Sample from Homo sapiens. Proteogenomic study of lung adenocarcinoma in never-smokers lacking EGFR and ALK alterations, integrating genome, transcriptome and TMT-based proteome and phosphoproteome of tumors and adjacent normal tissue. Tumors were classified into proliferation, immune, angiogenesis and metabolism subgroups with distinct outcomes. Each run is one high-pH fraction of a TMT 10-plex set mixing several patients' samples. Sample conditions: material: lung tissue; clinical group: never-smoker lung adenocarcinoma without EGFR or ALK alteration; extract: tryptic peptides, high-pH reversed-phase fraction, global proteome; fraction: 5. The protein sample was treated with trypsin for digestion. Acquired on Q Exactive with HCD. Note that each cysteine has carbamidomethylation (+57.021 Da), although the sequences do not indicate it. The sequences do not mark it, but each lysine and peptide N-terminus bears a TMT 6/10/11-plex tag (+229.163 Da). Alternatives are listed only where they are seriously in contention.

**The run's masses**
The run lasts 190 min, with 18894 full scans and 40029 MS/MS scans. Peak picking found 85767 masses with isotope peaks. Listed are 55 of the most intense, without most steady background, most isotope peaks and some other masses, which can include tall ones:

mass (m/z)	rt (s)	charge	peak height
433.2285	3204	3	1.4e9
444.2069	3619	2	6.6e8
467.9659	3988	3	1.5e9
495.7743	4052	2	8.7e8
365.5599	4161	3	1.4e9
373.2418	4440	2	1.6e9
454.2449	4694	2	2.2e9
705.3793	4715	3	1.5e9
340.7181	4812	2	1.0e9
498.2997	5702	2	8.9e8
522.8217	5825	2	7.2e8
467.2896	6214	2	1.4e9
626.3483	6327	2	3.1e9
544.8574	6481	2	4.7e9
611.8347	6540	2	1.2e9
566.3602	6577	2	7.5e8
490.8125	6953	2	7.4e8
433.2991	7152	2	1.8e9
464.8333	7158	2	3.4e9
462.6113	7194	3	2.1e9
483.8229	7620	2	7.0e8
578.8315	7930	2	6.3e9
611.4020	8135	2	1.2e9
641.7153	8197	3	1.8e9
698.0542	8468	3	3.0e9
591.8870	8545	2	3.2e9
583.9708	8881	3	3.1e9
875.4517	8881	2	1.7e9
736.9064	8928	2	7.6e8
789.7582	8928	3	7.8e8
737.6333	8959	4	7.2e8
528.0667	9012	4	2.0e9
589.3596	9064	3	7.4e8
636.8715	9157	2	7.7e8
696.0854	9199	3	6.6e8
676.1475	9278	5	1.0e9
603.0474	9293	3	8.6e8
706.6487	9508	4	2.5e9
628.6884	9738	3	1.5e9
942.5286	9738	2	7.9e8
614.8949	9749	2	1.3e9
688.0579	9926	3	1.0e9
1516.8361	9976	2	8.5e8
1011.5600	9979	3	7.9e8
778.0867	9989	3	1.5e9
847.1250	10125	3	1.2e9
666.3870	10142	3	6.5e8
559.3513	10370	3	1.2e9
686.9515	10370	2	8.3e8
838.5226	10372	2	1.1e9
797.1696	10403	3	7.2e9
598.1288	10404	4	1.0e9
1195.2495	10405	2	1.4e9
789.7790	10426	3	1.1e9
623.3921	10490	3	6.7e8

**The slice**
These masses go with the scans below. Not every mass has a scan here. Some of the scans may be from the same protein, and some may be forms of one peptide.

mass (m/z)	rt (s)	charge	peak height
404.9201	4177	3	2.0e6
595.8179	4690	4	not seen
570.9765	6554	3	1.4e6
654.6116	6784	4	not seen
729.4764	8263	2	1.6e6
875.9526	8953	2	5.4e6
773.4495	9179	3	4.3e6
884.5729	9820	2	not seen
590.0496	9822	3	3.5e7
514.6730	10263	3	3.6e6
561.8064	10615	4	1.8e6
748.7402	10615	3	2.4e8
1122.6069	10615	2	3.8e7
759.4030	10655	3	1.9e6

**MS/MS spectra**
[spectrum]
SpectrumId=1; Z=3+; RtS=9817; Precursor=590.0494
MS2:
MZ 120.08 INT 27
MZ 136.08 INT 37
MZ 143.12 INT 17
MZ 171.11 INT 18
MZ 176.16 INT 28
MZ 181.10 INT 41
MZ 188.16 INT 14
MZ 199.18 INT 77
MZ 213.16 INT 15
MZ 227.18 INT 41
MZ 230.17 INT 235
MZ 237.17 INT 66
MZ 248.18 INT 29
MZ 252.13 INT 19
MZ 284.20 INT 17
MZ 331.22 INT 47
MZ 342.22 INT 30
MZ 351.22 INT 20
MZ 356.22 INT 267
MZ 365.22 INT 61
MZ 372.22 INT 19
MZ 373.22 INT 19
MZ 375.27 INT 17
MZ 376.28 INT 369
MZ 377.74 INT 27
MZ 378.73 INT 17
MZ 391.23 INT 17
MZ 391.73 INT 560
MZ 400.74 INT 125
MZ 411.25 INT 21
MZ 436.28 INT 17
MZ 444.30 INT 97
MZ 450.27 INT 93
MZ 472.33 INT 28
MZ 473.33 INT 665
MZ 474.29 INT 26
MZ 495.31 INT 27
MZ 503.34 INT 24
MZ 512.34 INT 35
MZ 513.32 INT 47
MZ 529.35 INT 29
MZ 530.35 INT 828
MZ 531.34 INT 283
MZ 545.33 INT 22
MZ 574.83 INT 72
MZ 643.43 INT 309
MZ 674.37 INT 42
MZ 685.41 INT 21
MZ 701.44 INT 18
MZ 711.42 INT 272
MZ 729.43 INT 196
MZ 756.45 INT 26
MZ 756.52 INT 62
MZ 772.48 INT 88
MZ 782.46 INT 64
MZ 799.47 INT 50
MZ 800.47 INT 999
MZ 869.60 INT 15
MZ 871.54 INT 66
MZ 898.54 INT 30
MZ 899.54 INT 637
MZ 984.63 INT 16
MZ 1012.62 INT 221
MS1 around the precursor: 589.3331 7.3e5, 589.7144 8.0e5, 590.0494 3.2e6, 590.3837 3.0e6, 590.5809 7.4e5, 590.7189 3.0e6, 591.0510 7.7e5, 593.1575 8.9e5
Fragment ions: y1 +K (376.28) | y2 +P (473.33) | y2^2 (237.17) | y3 +G (530.35) | y4 +L (643.43) | y5 +I (756.52) | y6 +L (869.60) | b1 +T (331.22) | b2 +L (444.30) | b3 +S (531.34) | b5 +PT (729.43) | b6 +A (800.47) | b7 +V (899.54) | b8 +L (1012.62) | y3-H2O (512.34) | b3-H2O (513.32) | b5-H2O (711.42) | b6-H2O (782.46) | a3 (503.34) | a5 (701.44) | a6 (772.48) | a7 (871.54) | a8 (984.63) | int AV-CO (143.12) | int AV (171.11) | int LI-CO (199.18) | int VL (213.16) | int LI (227.18) | int AVL (284.20) | tag ion (230.17)
Candidate sequences:
1) TLSPTAVLILGPK (near certain, 99%)

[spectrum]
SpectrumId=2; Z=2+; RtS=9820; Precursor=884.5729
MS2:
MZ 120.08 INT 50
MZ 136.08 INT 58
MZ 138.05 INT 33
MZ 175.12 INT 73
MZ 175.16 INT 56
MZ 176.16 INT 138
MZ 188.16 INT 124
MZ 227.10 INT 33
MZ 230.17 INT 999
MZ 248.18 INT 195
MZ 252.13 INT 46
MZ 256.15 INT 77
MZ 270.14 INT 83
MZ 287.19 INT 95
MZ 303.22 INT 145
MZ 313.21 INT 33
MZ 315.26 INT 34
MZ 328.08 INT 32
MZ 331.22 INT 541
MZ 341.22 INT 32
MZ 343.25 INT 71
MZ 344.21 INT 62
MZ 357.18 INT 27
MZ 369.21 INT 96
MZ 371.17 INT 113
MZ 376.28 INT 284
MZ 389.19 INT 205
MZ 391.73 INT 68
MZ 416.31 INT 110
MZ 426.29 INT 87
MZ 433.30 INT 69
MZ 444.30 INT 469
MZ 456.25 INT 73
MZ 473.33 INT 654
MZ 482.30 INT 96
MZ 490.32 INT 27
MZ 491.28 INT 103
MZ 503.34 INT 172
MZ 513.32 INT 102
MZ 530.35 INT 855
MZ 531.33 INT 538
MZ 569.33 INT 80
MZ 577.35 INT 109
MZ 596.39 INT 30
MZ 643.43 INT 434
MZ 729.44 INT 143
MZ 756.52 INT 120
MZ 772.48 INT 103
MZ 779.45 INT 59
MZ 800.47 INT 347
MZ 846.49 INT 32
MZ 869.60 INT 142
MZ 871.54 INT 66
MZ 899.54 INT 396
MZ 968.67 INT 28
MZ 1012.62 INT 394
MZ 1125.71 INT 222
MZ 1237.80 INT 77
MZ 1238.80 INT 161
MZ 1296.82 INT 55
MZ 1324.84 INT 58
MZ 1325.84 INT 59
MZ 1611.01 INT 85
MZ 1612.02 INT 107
Same neutral mass as scan 1, in a different charge state and at about the same time. Recurring here: that scan's b7, b8, y1, y2, y3, y4, y5 and y6.
Fragment ions: y1 +K (376.28) | y2 +P (473.33) | y3 +G (530.35) | y4 +L (643.43) | y5 +I (756.52) | y6 +L (869.60) | y7 +V (968.67) | y10 +PTA (1237.80) | y11 +S (1324.84) | b1 +T (331.22) | b2 +L (444.30) | b3 +S (531.33) | b5 +PT (729.44) | b6 +A (800.47) | b7 +V (899.54) | b8 +L (1012.62) | b9 +I (1125.71) | b10 +L (1238.80) | b2-H2O (426.29) | b3-H2O (513.32) | a1 (303.22) | a2 (416.31) | a3 (503.34) | a6 (772.48) | a7 (871.54) | int PTA-H2O (252.13) | int PTA (270.14) | int SPTA (357.18) | int PTAV (369.21) | int PTAVL (482.30) | tag ion (230.17) | y11 13C (1325.84)
Candidate sequences:
1) TLSPTAVLILGPK (near certain, 99%)

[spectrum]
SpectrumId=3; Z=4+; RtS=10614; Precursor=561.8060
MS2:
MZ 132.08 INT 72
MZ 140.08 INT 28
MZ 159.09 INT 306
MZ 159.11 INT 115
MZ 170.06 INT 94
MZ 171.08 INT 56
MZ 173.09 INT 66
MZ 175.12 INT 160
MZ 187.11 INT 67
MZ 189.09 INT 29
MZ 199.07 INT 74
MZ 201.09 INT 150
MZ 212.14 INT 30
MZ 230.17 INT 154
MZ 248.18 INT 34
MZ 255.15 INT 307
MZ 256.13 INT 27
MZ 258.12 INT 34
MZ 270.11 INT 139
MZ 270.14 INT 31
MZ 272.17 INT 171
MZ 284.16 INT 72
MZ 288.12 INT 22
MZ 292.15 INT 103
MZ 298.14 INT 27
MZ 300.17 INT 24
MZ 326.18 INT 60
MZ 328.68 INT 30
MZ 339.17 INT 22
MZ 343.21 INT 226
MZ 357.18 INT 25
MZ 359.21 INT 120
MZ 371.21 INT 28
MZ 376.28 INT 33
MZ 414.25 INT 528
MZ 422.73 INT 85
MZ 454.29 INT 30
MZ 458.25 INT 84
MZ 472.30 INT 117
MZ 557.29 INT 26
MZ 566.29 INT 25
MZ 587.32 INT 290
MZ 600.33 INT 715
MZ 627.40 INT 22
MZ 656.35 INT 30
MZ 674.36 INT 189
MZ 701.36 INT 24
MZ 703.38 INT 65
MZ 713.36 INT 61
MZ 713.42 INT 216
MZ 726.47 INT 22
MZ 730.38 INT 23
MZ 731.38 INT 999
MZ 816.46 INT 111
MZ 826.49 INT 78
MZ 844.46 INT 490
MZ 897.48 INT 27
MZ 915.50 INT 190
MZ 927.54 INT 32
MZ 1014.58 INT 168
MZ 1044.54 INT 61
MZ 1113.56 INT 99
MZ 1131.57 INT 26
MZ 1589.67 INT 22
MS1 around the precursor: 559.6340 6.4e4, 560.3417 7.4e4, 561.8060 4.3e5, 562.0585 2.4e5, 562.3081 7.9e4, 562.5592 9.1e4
Fragment ions: y1 +R (175.12) | y2 +P (272.17) | y3 +A (343.21) | y4 +A (414.25) | y5 +W (600.33) | y6 +I (713.42) | y7 +L (826.49) | y8 +T (927.54) | y9 +S (1014.58) | b1 +E (359.21) | b2 +L (472.30) | b3 +D (587.32) | b4 +S (674.36) | b5 +G (731.38) | b6 +L (844.46) | b7 +A (915.50) | b8 +E (1044.54) | b9 +S (1131.57) | y2-NH3 (255.15) | y3-NH3 (326.18) | y5-NH3^2 (292.15) | b2-H2O (454.29) | b4-H2O (656.35) | b5-H2O (713.36) | b7-H2O (897.48) | b9-H2O (1113.56) | a5 (703.38) | a6 (816.46) | int SV-CO (159.11) | int ST-H2O (171.08) | int AE-CO (173.09) | int SV (187.11) | int ST (189.09) | int AE (201.09) | int WA (258.12) | int AES-H2O (270.11) | int AES (288.12) | int IW (300.17) | int IWA (371.21) | W immonium (159.09) | tag ion (230.17)
Candidate sequences:
1) ELDSGLAESVSTLIWAAPR (near certain, 99%)

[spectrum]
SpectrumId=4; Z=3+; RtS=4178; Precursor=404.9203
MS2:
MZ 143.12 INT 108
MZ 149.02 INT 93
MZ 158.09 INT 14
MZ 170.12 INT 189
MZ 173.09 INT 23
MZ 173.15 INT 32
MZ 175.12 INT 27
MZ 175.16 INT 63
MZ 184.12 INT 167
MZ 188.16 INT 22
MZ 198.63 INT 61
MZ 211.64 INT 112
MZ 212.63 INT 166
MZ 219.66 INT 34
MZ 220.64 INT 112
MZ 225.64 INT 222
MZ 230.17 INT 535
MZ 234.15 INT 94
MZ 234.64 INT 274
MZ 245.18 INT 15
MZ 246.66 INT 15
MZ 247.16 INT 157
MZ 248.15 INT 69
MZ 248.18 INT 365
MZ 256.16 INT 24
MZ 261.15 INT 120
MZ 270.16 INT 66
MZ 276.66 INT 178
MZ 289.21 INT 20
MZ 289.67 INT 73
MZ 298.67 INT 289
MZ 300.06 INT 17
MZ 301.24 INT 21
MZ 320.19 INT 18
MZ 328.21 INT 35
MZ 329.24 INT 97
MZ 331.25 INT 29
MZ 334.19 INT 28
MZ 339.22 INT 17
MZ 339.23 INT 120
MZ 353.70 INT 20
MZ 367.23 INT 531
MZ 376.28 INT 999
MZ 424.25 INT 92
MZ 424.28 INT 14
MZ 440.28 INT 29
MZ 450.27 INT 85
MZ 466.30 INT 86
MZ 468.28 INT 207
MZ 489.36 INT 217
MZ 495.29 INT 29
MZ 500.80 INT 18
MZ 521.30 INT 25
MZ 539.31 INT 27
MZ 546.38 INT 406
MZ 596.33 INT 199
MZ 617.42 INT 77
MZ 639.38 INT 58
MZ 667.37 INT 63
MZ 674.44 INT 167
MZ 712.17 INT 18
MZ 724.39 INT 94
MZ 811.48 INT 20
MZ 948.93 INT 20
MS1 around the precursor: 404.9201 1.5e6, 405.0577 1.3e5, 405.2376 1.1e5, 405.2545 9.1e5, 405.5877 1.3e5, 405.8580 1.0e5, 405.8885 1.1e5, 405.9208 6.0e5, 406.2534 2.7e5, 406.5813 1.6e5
Fragment ions: y1 +K (376.28) | y2 +L (489.36) | y2^2 (245.18) | y3 +G (546.38) | y4 +A (617.42) | y5 +G (674.44) | b1 +H (367.23) | b1^2 (184.12) | b2 +T (468.28) | b2^2 (234.64) | b3 +A (539.31) | b3^2 (270.16) | b4 +G (596.33) | b4^2 (298.67) | b5 +A (667.37) | b5^2 (334.19) | b6 +G (724.39) | b2-H2O (450.27) | b2-H2O^2 (225.64) | b3-H2O (521.30) | b3-H2O^2 (261.15) | b4-H2O^2 (289.67) | b6-H2O^2 (353.70) | a1 (339.23) | a2 (440.28) | a5 (639.38) | int TA (173.09) | tag ion (230.17)
Candidate sequences:
1) HTAGAGLK (near certain, 99%)

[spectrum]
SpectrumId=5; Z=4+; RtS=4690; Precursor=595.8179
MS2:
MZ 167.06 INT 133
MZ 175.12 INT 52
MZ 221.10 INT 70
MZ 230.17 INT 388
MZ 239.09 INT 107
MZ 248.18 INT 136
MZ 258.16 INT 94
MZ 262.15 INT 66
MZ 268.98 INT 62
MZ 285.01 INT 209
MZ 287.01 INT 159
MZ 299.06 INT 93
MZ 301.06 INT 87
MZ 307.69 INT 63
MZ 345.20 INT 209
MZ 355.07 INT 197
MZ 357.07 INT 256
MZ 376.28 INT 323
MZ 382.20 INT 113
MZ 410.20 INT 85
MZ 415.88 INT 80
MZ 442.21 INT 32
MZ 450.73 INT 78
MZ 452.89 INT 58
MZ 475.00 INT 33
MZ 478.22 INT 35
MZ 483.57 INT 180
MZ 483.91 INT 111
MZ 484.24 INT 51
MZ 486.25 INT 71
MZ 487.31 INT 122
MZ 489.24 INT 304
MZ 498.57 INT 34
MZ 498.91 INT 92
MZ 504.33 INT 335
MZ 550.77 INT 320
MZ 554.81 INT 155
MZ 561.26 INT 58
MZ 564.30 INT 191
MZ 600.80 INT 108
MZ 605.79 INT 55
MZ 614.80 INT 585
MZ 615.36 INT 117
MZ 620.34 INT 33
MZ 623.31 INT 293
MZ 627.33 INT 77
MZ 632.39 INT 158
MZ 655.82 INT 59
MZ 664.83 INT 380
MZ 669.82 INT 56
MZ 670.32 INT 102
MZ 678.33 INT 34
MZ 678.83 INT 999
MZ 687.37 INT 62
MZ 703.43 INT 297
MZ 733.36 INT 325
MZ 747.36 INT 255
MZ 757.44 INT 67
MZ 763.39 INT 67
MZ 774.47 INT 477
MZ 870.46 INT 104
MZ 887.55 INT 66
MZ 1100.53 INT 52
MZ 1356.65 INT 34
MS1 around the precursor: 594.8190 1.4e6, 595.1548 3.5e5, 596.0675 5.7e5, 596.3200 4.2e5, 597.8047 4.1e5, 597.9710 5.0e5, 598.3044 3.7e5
Fragment ions: y1 +K (376.28) | y2 +Q (504.33) | y3 +Q (632.39) | y4 +A (703.43) | y5 +A (774.47) | y6 +I (887.55) | b1 +D (345.20) | b4 +FRD (763.39) | b4^2 (382.20) | b5^2 +H (450.73) | b6^2 +A (486.25) | b7 +E (1100.53) | b7^2 (550.77) | b8^2 +Q (614.80) | b8^3 (410.20) | b9 +Q (1356.65) | b9^2 (678.83) | b9^3 (452.89) | b10^2 +H (747.36) | b10^3 (498.57) | y2-NH3 (487.31) | y3-NH3 (615.36) | y5-NH3 (757.44) | b5-NH3^2 (442.21) | b8-H2O^2 (605.79) | b9-H2O^2 (669.82) | b9-NH3^2 (670.32) | tag ion (230.17)
Candidate sequences:
1) DFRDHAEQQHIAAQQK (near certain, 99%)

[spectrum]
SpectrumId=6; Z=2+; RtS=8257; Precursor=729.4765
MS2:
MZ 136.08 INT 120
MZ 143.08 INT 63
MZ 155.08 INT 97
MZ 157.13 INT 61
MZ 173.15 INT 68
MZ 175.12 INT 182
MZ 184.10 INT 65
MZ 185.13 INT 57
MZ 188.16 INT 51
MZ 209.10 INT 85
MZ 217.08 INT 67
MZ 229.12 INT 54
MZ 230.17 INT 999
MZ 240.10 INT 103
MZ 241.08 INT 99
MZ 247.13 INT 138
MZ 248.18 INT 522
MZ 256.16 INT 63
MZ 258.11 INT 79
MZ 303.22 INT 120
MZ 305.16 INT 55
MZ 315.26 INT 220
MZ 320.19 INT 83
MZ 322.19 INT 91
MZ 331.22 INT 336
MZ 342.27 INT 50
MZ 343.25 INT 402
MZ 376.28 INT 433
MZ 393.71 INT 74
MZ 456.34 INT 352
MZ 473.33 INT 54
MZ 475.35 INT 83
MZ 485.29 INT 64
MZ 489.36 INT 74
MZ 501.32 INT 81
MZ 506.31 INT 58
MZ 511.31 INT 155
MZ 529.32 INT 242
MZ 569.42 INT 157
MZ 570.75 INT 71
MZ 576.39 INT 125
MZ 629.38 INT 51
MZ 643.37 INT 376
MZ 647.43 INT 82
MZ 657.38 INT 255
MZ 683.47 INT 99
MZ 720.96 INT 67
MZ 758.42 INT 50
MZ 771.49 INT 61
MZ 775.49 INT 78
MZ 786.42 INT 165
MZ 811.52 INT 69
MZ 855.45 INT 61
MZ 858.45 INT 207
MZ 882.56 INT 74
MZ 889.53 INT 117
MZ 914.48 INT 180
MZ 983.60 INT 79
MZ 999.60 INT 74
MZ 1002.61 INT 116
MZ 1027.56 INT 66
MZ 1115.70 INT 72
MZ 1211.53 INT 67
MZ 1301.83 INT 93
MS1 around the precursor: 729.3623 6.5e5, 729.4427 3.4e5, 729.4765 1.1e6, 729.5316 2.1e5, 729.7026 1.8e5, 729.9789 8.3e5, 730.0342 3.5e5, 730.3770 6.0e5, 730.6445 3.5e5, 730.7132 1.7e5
Fragment ions: y1 +K (376.28) | y2 +V (475.35) | y3 +T (576.39) | y4 +A (647.43) | y5 +Q (775.49) | y6 +N (889.53) | y7 +L (1002.61) | y8 +L (1115.70) | b1 +I (343.25) | b2 +L (456.34) | b3 +L (569.42) | b4 +N (683.47) | b5 +Q (811.52) | b6 +A (882.56) | b7 +T (983.60) | a1 (315.26) | precursor-NH3^2 (720.96) | tag ion (230.17)
Candidate sequences:
1) ILLNQATVK (near certain, 99%)

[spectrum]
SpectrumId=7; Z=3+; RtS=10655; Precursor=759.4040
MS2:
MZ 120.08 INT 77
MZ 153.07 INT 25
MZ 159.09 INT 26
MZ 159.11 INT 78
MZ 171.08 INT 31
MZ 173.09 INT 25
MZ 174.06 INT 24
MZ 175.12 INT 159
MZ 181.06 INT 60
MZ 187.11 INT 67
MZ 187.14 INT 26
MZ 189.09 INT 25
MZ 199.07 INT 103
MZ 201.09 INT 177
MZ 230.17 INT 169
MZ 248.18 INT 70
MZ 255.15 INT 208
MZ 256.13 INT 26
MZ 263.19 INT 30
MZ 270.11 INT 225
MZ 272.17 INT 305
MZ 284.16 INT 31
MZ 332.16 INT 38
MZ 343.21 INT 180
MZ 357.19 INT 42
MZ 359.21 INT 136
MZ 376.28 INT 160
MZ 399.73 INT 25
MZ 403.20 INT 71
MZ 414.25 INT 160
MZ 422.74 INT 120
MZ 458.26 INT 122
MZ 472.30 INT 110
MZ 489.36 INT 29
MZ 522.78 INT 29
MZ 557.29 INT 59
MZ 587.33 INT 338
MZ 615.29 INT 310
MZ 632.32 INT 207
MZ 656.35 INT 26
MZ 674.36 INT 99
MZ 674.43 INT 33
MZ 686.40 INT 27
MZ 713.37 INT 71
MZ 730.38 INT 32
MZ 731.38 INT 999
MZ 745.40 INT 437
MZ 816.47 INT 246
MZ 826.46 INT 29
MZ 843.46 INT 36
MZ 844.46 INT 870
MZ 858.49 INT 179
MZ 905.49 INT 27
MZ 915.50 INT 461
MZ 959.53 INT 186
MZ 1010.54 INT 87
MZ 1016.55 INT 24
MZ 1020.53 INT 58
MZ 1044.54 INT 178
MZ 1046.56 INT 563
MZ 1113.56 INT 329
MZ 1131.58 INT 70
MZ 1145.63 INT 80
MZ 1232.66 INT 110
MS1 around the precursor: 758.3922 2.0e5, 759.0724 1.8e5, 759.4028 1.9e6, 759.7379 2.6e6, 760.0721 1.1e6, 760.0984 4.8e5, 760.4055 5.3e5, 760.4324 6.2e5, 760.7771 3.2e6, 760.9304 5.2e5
Against scan 3, the neutral mass is about 32.00 Da heavier. Recurring here: scan 3's b6, b7, b8, b9, y1, y2, y3 and y4. Shifted by that mass: scan 3's y5 to 632.32, y6 to 745.40, y7 to 858.49, y8 to 959.53, y9 to 1046.56.
Fragment ions: y1 +R (175.12) | y2 +P (272.17) | y3 +A (343.21) | y4 +A (414.25) | y5 +W[+31.9898] (632.32) | y6 +I (745.40) | y7 +L (858.49) | y8 +T (959.53) | y9 +S (1046.56) | y10 +V (1145.63) | y11 +S (1232.66) | b1 +E (359.21) | b2 +L (472.30) | b3 +D (587.33) | b4 +S (674.36) | b5 +G (731.38) | b6 +L (844.46) | b7 +A (915.50) | b8 +E (1044.54) | b9 +S (1131.58) | y2-NH3 (255.15) | y5-NH3 (615.29) | b4-H2O (656.35) | b5-H2O (713.37) | b6-H2O (826.46) | b9-H2O (1113.56) | a6 (816.47) | a8 (1016.55) | int SV-CO (159.11) | int ST-H2O (171.08) | int AE-CO (173.09) | int SV (187.11) | int ST (189.09) | int AE (201.09) | int IW[+31.9898] (332.16) | int IW[+31.9898]A (403.20) | W immonium (159.09) | tag ion (230.17)
Candidate sequences:
1) ELDSGLAESVSTLIW[+31.9898]AAPR (very likely, 90%)

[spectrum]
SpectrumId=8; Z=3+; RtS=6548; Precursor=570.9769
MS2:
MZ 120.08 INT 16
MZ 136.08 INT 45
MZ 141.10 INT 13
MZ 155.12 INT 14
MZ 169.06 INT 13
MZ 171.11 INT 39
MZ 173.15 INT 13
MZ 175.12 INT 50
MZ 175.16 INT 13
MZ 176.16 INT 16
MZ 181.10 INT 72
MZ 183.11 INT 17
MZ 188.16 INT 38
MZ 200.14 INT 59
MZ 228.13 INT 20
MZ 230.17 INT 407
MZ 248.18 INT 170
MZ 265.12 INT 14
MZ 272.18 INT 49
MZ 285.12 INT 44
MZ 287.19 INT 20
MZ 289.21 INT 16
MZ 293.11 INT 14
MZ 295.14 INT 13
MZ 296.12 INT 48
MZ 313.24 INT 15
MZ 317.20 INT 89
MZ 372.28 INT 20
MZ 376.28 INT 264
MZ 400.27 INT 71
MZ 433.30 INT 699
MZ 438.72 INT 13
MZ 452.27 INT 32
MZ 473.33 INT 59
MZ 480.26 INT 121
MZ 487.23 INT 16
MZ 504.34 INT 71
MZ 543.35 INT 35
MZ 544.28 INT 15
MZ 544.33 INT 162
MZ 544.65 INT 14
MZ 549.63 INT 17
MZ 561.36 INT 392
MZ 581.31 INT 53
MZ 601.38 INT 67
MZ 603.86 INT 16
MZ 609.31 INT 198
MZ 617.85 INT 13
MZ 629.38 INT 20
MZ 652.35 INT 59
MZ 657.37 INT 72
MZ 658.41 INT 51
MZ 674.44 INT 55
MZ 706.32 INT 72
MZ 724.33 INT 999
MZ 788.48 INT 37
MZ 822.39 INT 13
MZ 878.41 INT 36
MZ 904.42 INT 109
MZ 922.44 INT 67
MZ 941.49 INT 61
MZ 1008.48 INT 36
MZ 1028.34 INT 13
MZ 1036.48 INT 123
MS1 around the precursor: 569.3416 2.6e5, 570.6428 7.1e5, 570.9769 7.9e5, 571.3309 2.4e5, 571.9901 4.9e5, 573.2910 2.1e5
Fragment ions: y1 +K (376.28) | y2 +G (433.30) | y3 +Q (561.36) | y4 +I (674.44) | y5 +N (788.48) | b1 +S (317.20) | b2 +Y (480.26) | b3 +E (609.31) | b4 +D (724.33) | b6 +PT (922.44) | b7 +N (1036.48) | y3-H2O (543.35) | y3-NH3 (544.33) | b4-H2O (706.32) | b6-H2O (904.42) | a1 (289.21) | a2 (452.27) | a3 (581.31) | a7 (1008.48) | int NI-CO (200.14) | int NI (228.13) | int YE-CO (265.12) | int YE (293.11) | Y immonium (136.08) | tag ion (230.17)
Candidate sequences:
1) SYEDPTNIQGK as its M+1 isotope (near certain, 99%)

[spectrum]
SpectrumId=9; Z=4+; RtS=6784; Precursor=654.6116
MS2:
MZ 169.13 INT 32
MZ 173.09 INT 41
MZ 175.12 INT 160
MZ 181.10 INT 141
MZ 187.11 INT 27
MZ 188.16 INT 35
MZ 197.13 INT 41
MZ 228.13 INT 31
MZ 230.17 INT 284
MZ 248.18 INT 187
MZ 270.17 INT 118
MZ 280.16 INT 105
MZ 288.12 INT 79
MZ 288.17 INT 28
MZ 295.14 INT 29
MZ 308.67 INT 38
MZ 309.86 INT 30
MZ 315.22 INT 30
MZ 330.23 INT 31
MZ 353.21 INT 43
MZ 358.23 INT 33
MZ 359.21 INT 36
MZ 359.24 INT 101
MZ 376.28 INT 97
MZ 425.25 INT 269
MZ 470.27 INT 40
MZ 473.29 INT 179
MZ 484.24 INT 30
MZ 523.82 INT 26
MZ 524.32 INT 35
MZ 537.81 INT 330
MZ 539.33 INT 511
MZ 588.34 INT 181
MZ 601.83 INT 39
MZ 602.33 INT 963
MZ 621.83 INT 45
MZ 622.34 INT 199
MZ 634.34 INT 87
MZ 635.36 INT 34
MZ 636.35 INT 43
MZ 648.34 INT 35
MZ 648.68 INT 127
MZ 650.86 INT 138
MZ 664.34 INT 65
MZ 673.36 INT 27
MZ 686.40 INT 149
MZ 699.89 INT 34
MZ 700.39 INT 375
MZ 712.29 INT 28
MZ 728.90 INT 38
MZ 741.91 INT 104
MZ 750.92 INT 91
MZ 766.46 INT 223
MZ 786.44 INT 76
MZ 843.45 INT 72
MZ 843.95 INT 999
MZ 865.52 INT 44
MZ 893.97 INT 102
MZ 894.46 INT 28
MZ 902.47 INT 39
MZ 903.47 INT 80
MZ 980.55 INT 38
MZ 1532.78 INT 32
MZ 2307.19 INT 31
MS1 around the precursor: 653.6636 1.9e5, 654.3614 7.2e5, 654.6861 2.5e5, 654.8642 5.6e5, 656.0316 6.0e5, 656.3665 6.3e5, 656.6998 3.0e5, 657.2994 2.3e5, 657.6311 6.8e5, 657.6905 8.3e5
Fragment ions: y1 +R (175.12) | y3 +AL (359.24) | b1 +E (359.21) | b5^2 (473.29) | b6^2 +E (537.81) | b7^2 +E (602.33) | b8^2 +P (650.86) | b9^2 +V (700.39) | b10^2 +T (750.92) | b11^2 +A (786.44) | b12^2 +D (843.95) | y5-CH4SO (539.33) | y7-CH4SO (766.46) | y8-CH4SO (865.52) | y9-CH4SO (980.55) | b10-H2O^2 (741.91) | int PV-CO (169.13) | int TA (173.09) | int PV (197.13) | int IN (228.13) | int TAD (288.12) | int PVTAD (484.24) | tag ion (230.17)
Candidate sequences:
1) EAGTKEEPVTADVINPM[+15.9949]ALR (very likely, 90%)

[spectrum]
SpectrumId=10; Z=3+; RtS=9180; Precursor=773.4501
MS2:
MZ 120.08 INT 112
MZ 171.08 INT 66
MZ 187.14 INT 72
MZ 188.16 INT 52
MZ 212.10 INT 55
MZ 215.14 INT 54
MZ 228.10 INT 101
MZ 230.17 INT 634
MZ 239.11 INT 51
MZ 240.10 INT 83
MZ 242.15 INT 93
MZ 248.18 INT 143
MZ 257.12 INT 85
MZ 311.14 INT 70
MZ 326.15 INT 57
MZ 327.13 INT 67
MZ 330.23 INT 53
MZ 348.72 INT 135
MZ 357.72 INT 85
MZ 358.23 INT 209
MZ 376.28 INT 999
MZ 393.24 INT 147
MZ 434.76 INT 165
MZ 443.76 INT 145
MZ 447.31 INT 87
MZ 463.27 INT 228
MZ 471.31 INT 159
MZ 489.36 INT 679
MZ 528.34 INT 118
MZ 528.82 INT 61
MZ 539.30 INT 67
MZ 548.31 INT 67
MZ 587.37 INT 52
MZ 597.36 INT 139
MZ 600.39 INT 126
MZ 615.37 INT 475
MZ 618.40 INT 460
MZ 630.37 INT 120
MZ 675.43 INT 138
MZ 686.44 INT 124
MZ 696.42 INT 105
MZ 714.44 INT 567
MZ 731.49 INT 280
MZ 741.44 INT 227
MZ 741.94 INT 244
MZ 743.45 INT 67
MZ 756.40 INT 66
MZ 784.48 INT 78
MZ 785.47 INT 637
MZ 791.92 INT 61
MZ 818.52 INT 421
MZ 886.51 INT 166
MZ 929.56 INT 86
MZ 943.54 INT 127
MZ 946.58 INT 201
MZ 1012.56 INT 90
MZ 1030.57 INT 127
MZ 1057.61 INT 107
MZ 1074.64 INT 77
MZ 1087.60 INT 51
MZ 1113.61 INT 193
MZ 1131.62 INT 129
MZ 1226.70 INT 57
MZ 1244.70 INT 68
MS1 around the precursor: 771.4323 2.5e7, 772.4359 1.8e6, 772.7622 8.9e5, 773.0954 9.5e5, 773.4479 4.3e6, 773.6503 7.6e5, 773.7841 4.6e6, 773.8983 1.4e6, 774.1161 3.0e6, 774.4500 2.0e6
Fragment ions: y1 +K (376.28) | y2 +L (489.36) | y3 +E (618.40) | y4 +L (731.49) | y5 +S (818.52) | y6 +Q (946.58) | y7 +Q (1074.64) | b1 +Q (358.23) | b2 +L (471.31) | b3 +G (528.34) | b4 +S (615.37) | b5 +V (714.44) | b6 +A (785.47) | b7 +T (886.51) | b8 +G (943.54) | b9 +S (1030.57) | b10 +T (1131.62) | b11 +L (1244.70) | y3-H2O (600.39) | y6-NH3 (929.56) | y7-NH3 (1057.61) | y7-H2O^2 (528.82) | b4-H2O (597.36) | b5-H2O (696.42) | b9-H2O (1012.56) | b10-H2O (1113.61) | b11-H2O (1226.70) | a1 (330.23) | a4 (587.37) | a5 (686.44) | int TL-CO (187.14) | int TL (215.14) | int LQ (242.15) | int QQ (257.12) | tag ion (230.17)
Candidate sequences:
1) QLGSVATGSTLQQSLELK (near certain, 99%)

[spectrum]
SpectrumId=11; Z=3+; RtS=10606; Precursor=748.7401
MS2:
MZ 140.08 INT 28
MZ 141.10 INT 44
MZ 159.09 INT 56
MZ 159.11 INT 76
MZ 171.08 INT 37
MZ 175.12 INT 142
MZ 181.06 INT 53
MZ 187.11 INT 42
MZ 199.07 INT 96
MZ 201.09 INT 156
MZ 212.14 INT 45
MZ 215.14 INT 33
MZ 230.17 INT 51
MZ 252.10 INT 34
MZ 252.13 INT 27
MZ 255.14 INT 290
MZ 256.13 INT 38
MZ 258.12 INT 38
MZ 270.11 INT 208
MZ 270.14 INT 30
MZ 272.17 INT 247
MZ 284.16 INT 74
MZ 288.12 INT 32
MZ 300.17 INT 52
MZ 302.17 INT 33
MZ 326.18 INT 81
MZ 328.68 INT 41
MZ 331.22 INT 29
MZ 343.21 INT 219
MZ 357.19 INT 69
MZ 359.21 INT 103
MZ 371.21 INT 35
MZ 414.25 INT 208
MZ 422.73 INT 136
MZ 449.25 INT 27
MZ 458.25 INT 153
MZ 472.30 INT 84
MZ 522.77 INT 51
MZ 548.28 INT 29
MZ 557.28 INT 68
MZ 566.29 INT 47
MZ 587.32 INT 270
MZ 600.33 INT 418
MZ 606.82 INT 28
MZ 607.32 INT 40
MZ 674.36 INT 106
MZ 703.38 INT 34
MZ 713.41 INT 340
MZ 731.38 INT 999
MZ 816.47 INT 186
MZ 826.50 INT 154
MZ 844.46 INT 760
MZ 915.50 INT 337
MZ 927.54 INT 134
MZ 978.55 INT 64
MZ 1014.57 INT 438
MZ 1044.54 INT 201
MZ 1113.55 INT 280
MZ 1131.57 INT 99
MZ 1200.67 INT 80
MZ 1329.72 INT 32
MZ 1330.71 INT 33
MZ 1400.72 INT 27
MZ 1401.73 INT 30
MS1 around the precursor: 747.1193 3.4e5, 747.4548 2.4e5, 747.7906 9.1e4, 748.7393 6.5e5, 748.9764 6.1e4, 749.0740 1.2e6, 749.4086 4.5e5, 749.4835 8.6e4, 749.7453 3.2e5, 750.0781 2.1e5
Same neutral mass as scan 3, in a different charge state and at about the same time. The peaks in common include that scan's y2, y3, y4, y5, y6, y7, y8 and y9.
Fragment ions: y1 +R (175.12) | y2 +P (272.17) | y3 +A (343.21) | y4 +A (414.25) | y5 +W (600.33) | y6 +I (713.41) | y7 +L (826.50) | y8 +T (927.54) | y9 +S (1014.57) | y11 +SV (1200.67) | y12 +E (1329.72) | b1 +E (359.21) | b2 +L (472.30) | b3 +D (587.32) | b4 +S (674.36) | b5 +G (731.38) | b6 +L (844.46) | b7 +A (915.50) | b8 +E (1044.54) | b9 +S (1131.57) | y2-NH3 (255.14) | y3-NH3 (326.18) | b9-H2O (1113.55) | b12-H2O (1400.72) | a1 (331.22) | a5 (703.38) | a6 (816.47) | int SV-CO (159.11) | int SV (187.11) | int AE (201.09) | int TL (215.14) | int WA (258.12) | int AES-H2O (270.11) | int STL-H2O (284.16) | int AES (288.12) | int IW (300.17) | int STL (302.17) | int IWA (371.21) | W immonium (159.09) | tag ion (230.17) | y12 13C (1330.71) | b12-H2O 13C (1401.73)
Candidate sequences:
1) ELDSGLAESVSTLIWAAPR (near certain, 99%)

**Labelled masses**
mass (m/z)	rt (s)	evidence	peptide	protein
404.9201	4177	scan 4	HTAGAGLK	KCNJ15
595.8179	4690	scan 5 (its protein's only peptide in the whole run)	DFRDHAEQQHIAAQQK	INIP (rests on one peptide)
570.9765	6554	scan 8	SYEDPTNIQGK as its M+1 isotope	SPTA1
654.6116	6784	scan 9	EAGTKEEPVTADVINPM[+15.9949]ALR	SART1
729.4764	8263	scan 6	ILLNQATVK	KCNJ15
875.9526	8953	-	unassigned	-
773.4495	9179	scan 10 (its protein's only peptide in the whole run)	QLGSVATGSTLQQSLELK	TUBGCP2 (rests on one peptide)
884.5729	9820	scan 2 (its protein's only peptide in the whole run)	TLSPTAVLILGPK	BPIFB1 (rests on one peptide)
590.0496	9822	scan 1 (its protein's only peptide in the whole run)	TLSPTAVLILGPK	BPIFB1 (rests on one peptide)
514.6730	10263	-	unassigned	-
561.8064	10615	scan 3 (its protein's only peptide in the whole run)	ELDSGLAESVSTLIWAAPR	IST1 (rests on one peptide)
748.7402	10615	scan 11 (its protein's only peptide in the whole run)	ELDSGLAESVSTLIWAAPR	IST1 (rests on one peptide)
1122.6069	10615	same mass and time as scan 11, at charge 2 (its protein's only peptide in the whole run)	ELDSGLAESVSTLIWAAPR	IST1 (rests on one peptide)
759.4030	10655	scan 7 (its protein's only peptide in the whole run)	ELDSGLAESVSTLIW[+31.9898]AAPR	IST1 (rests on one peptide)

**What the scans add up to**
- Scans 4 and 6: 2 peptides of ATP-sensitive inward rectifier potassium channel 15 (KCNJ15, Q99712). These scans cover residues 16-23 and 228-236 of its 375 residues.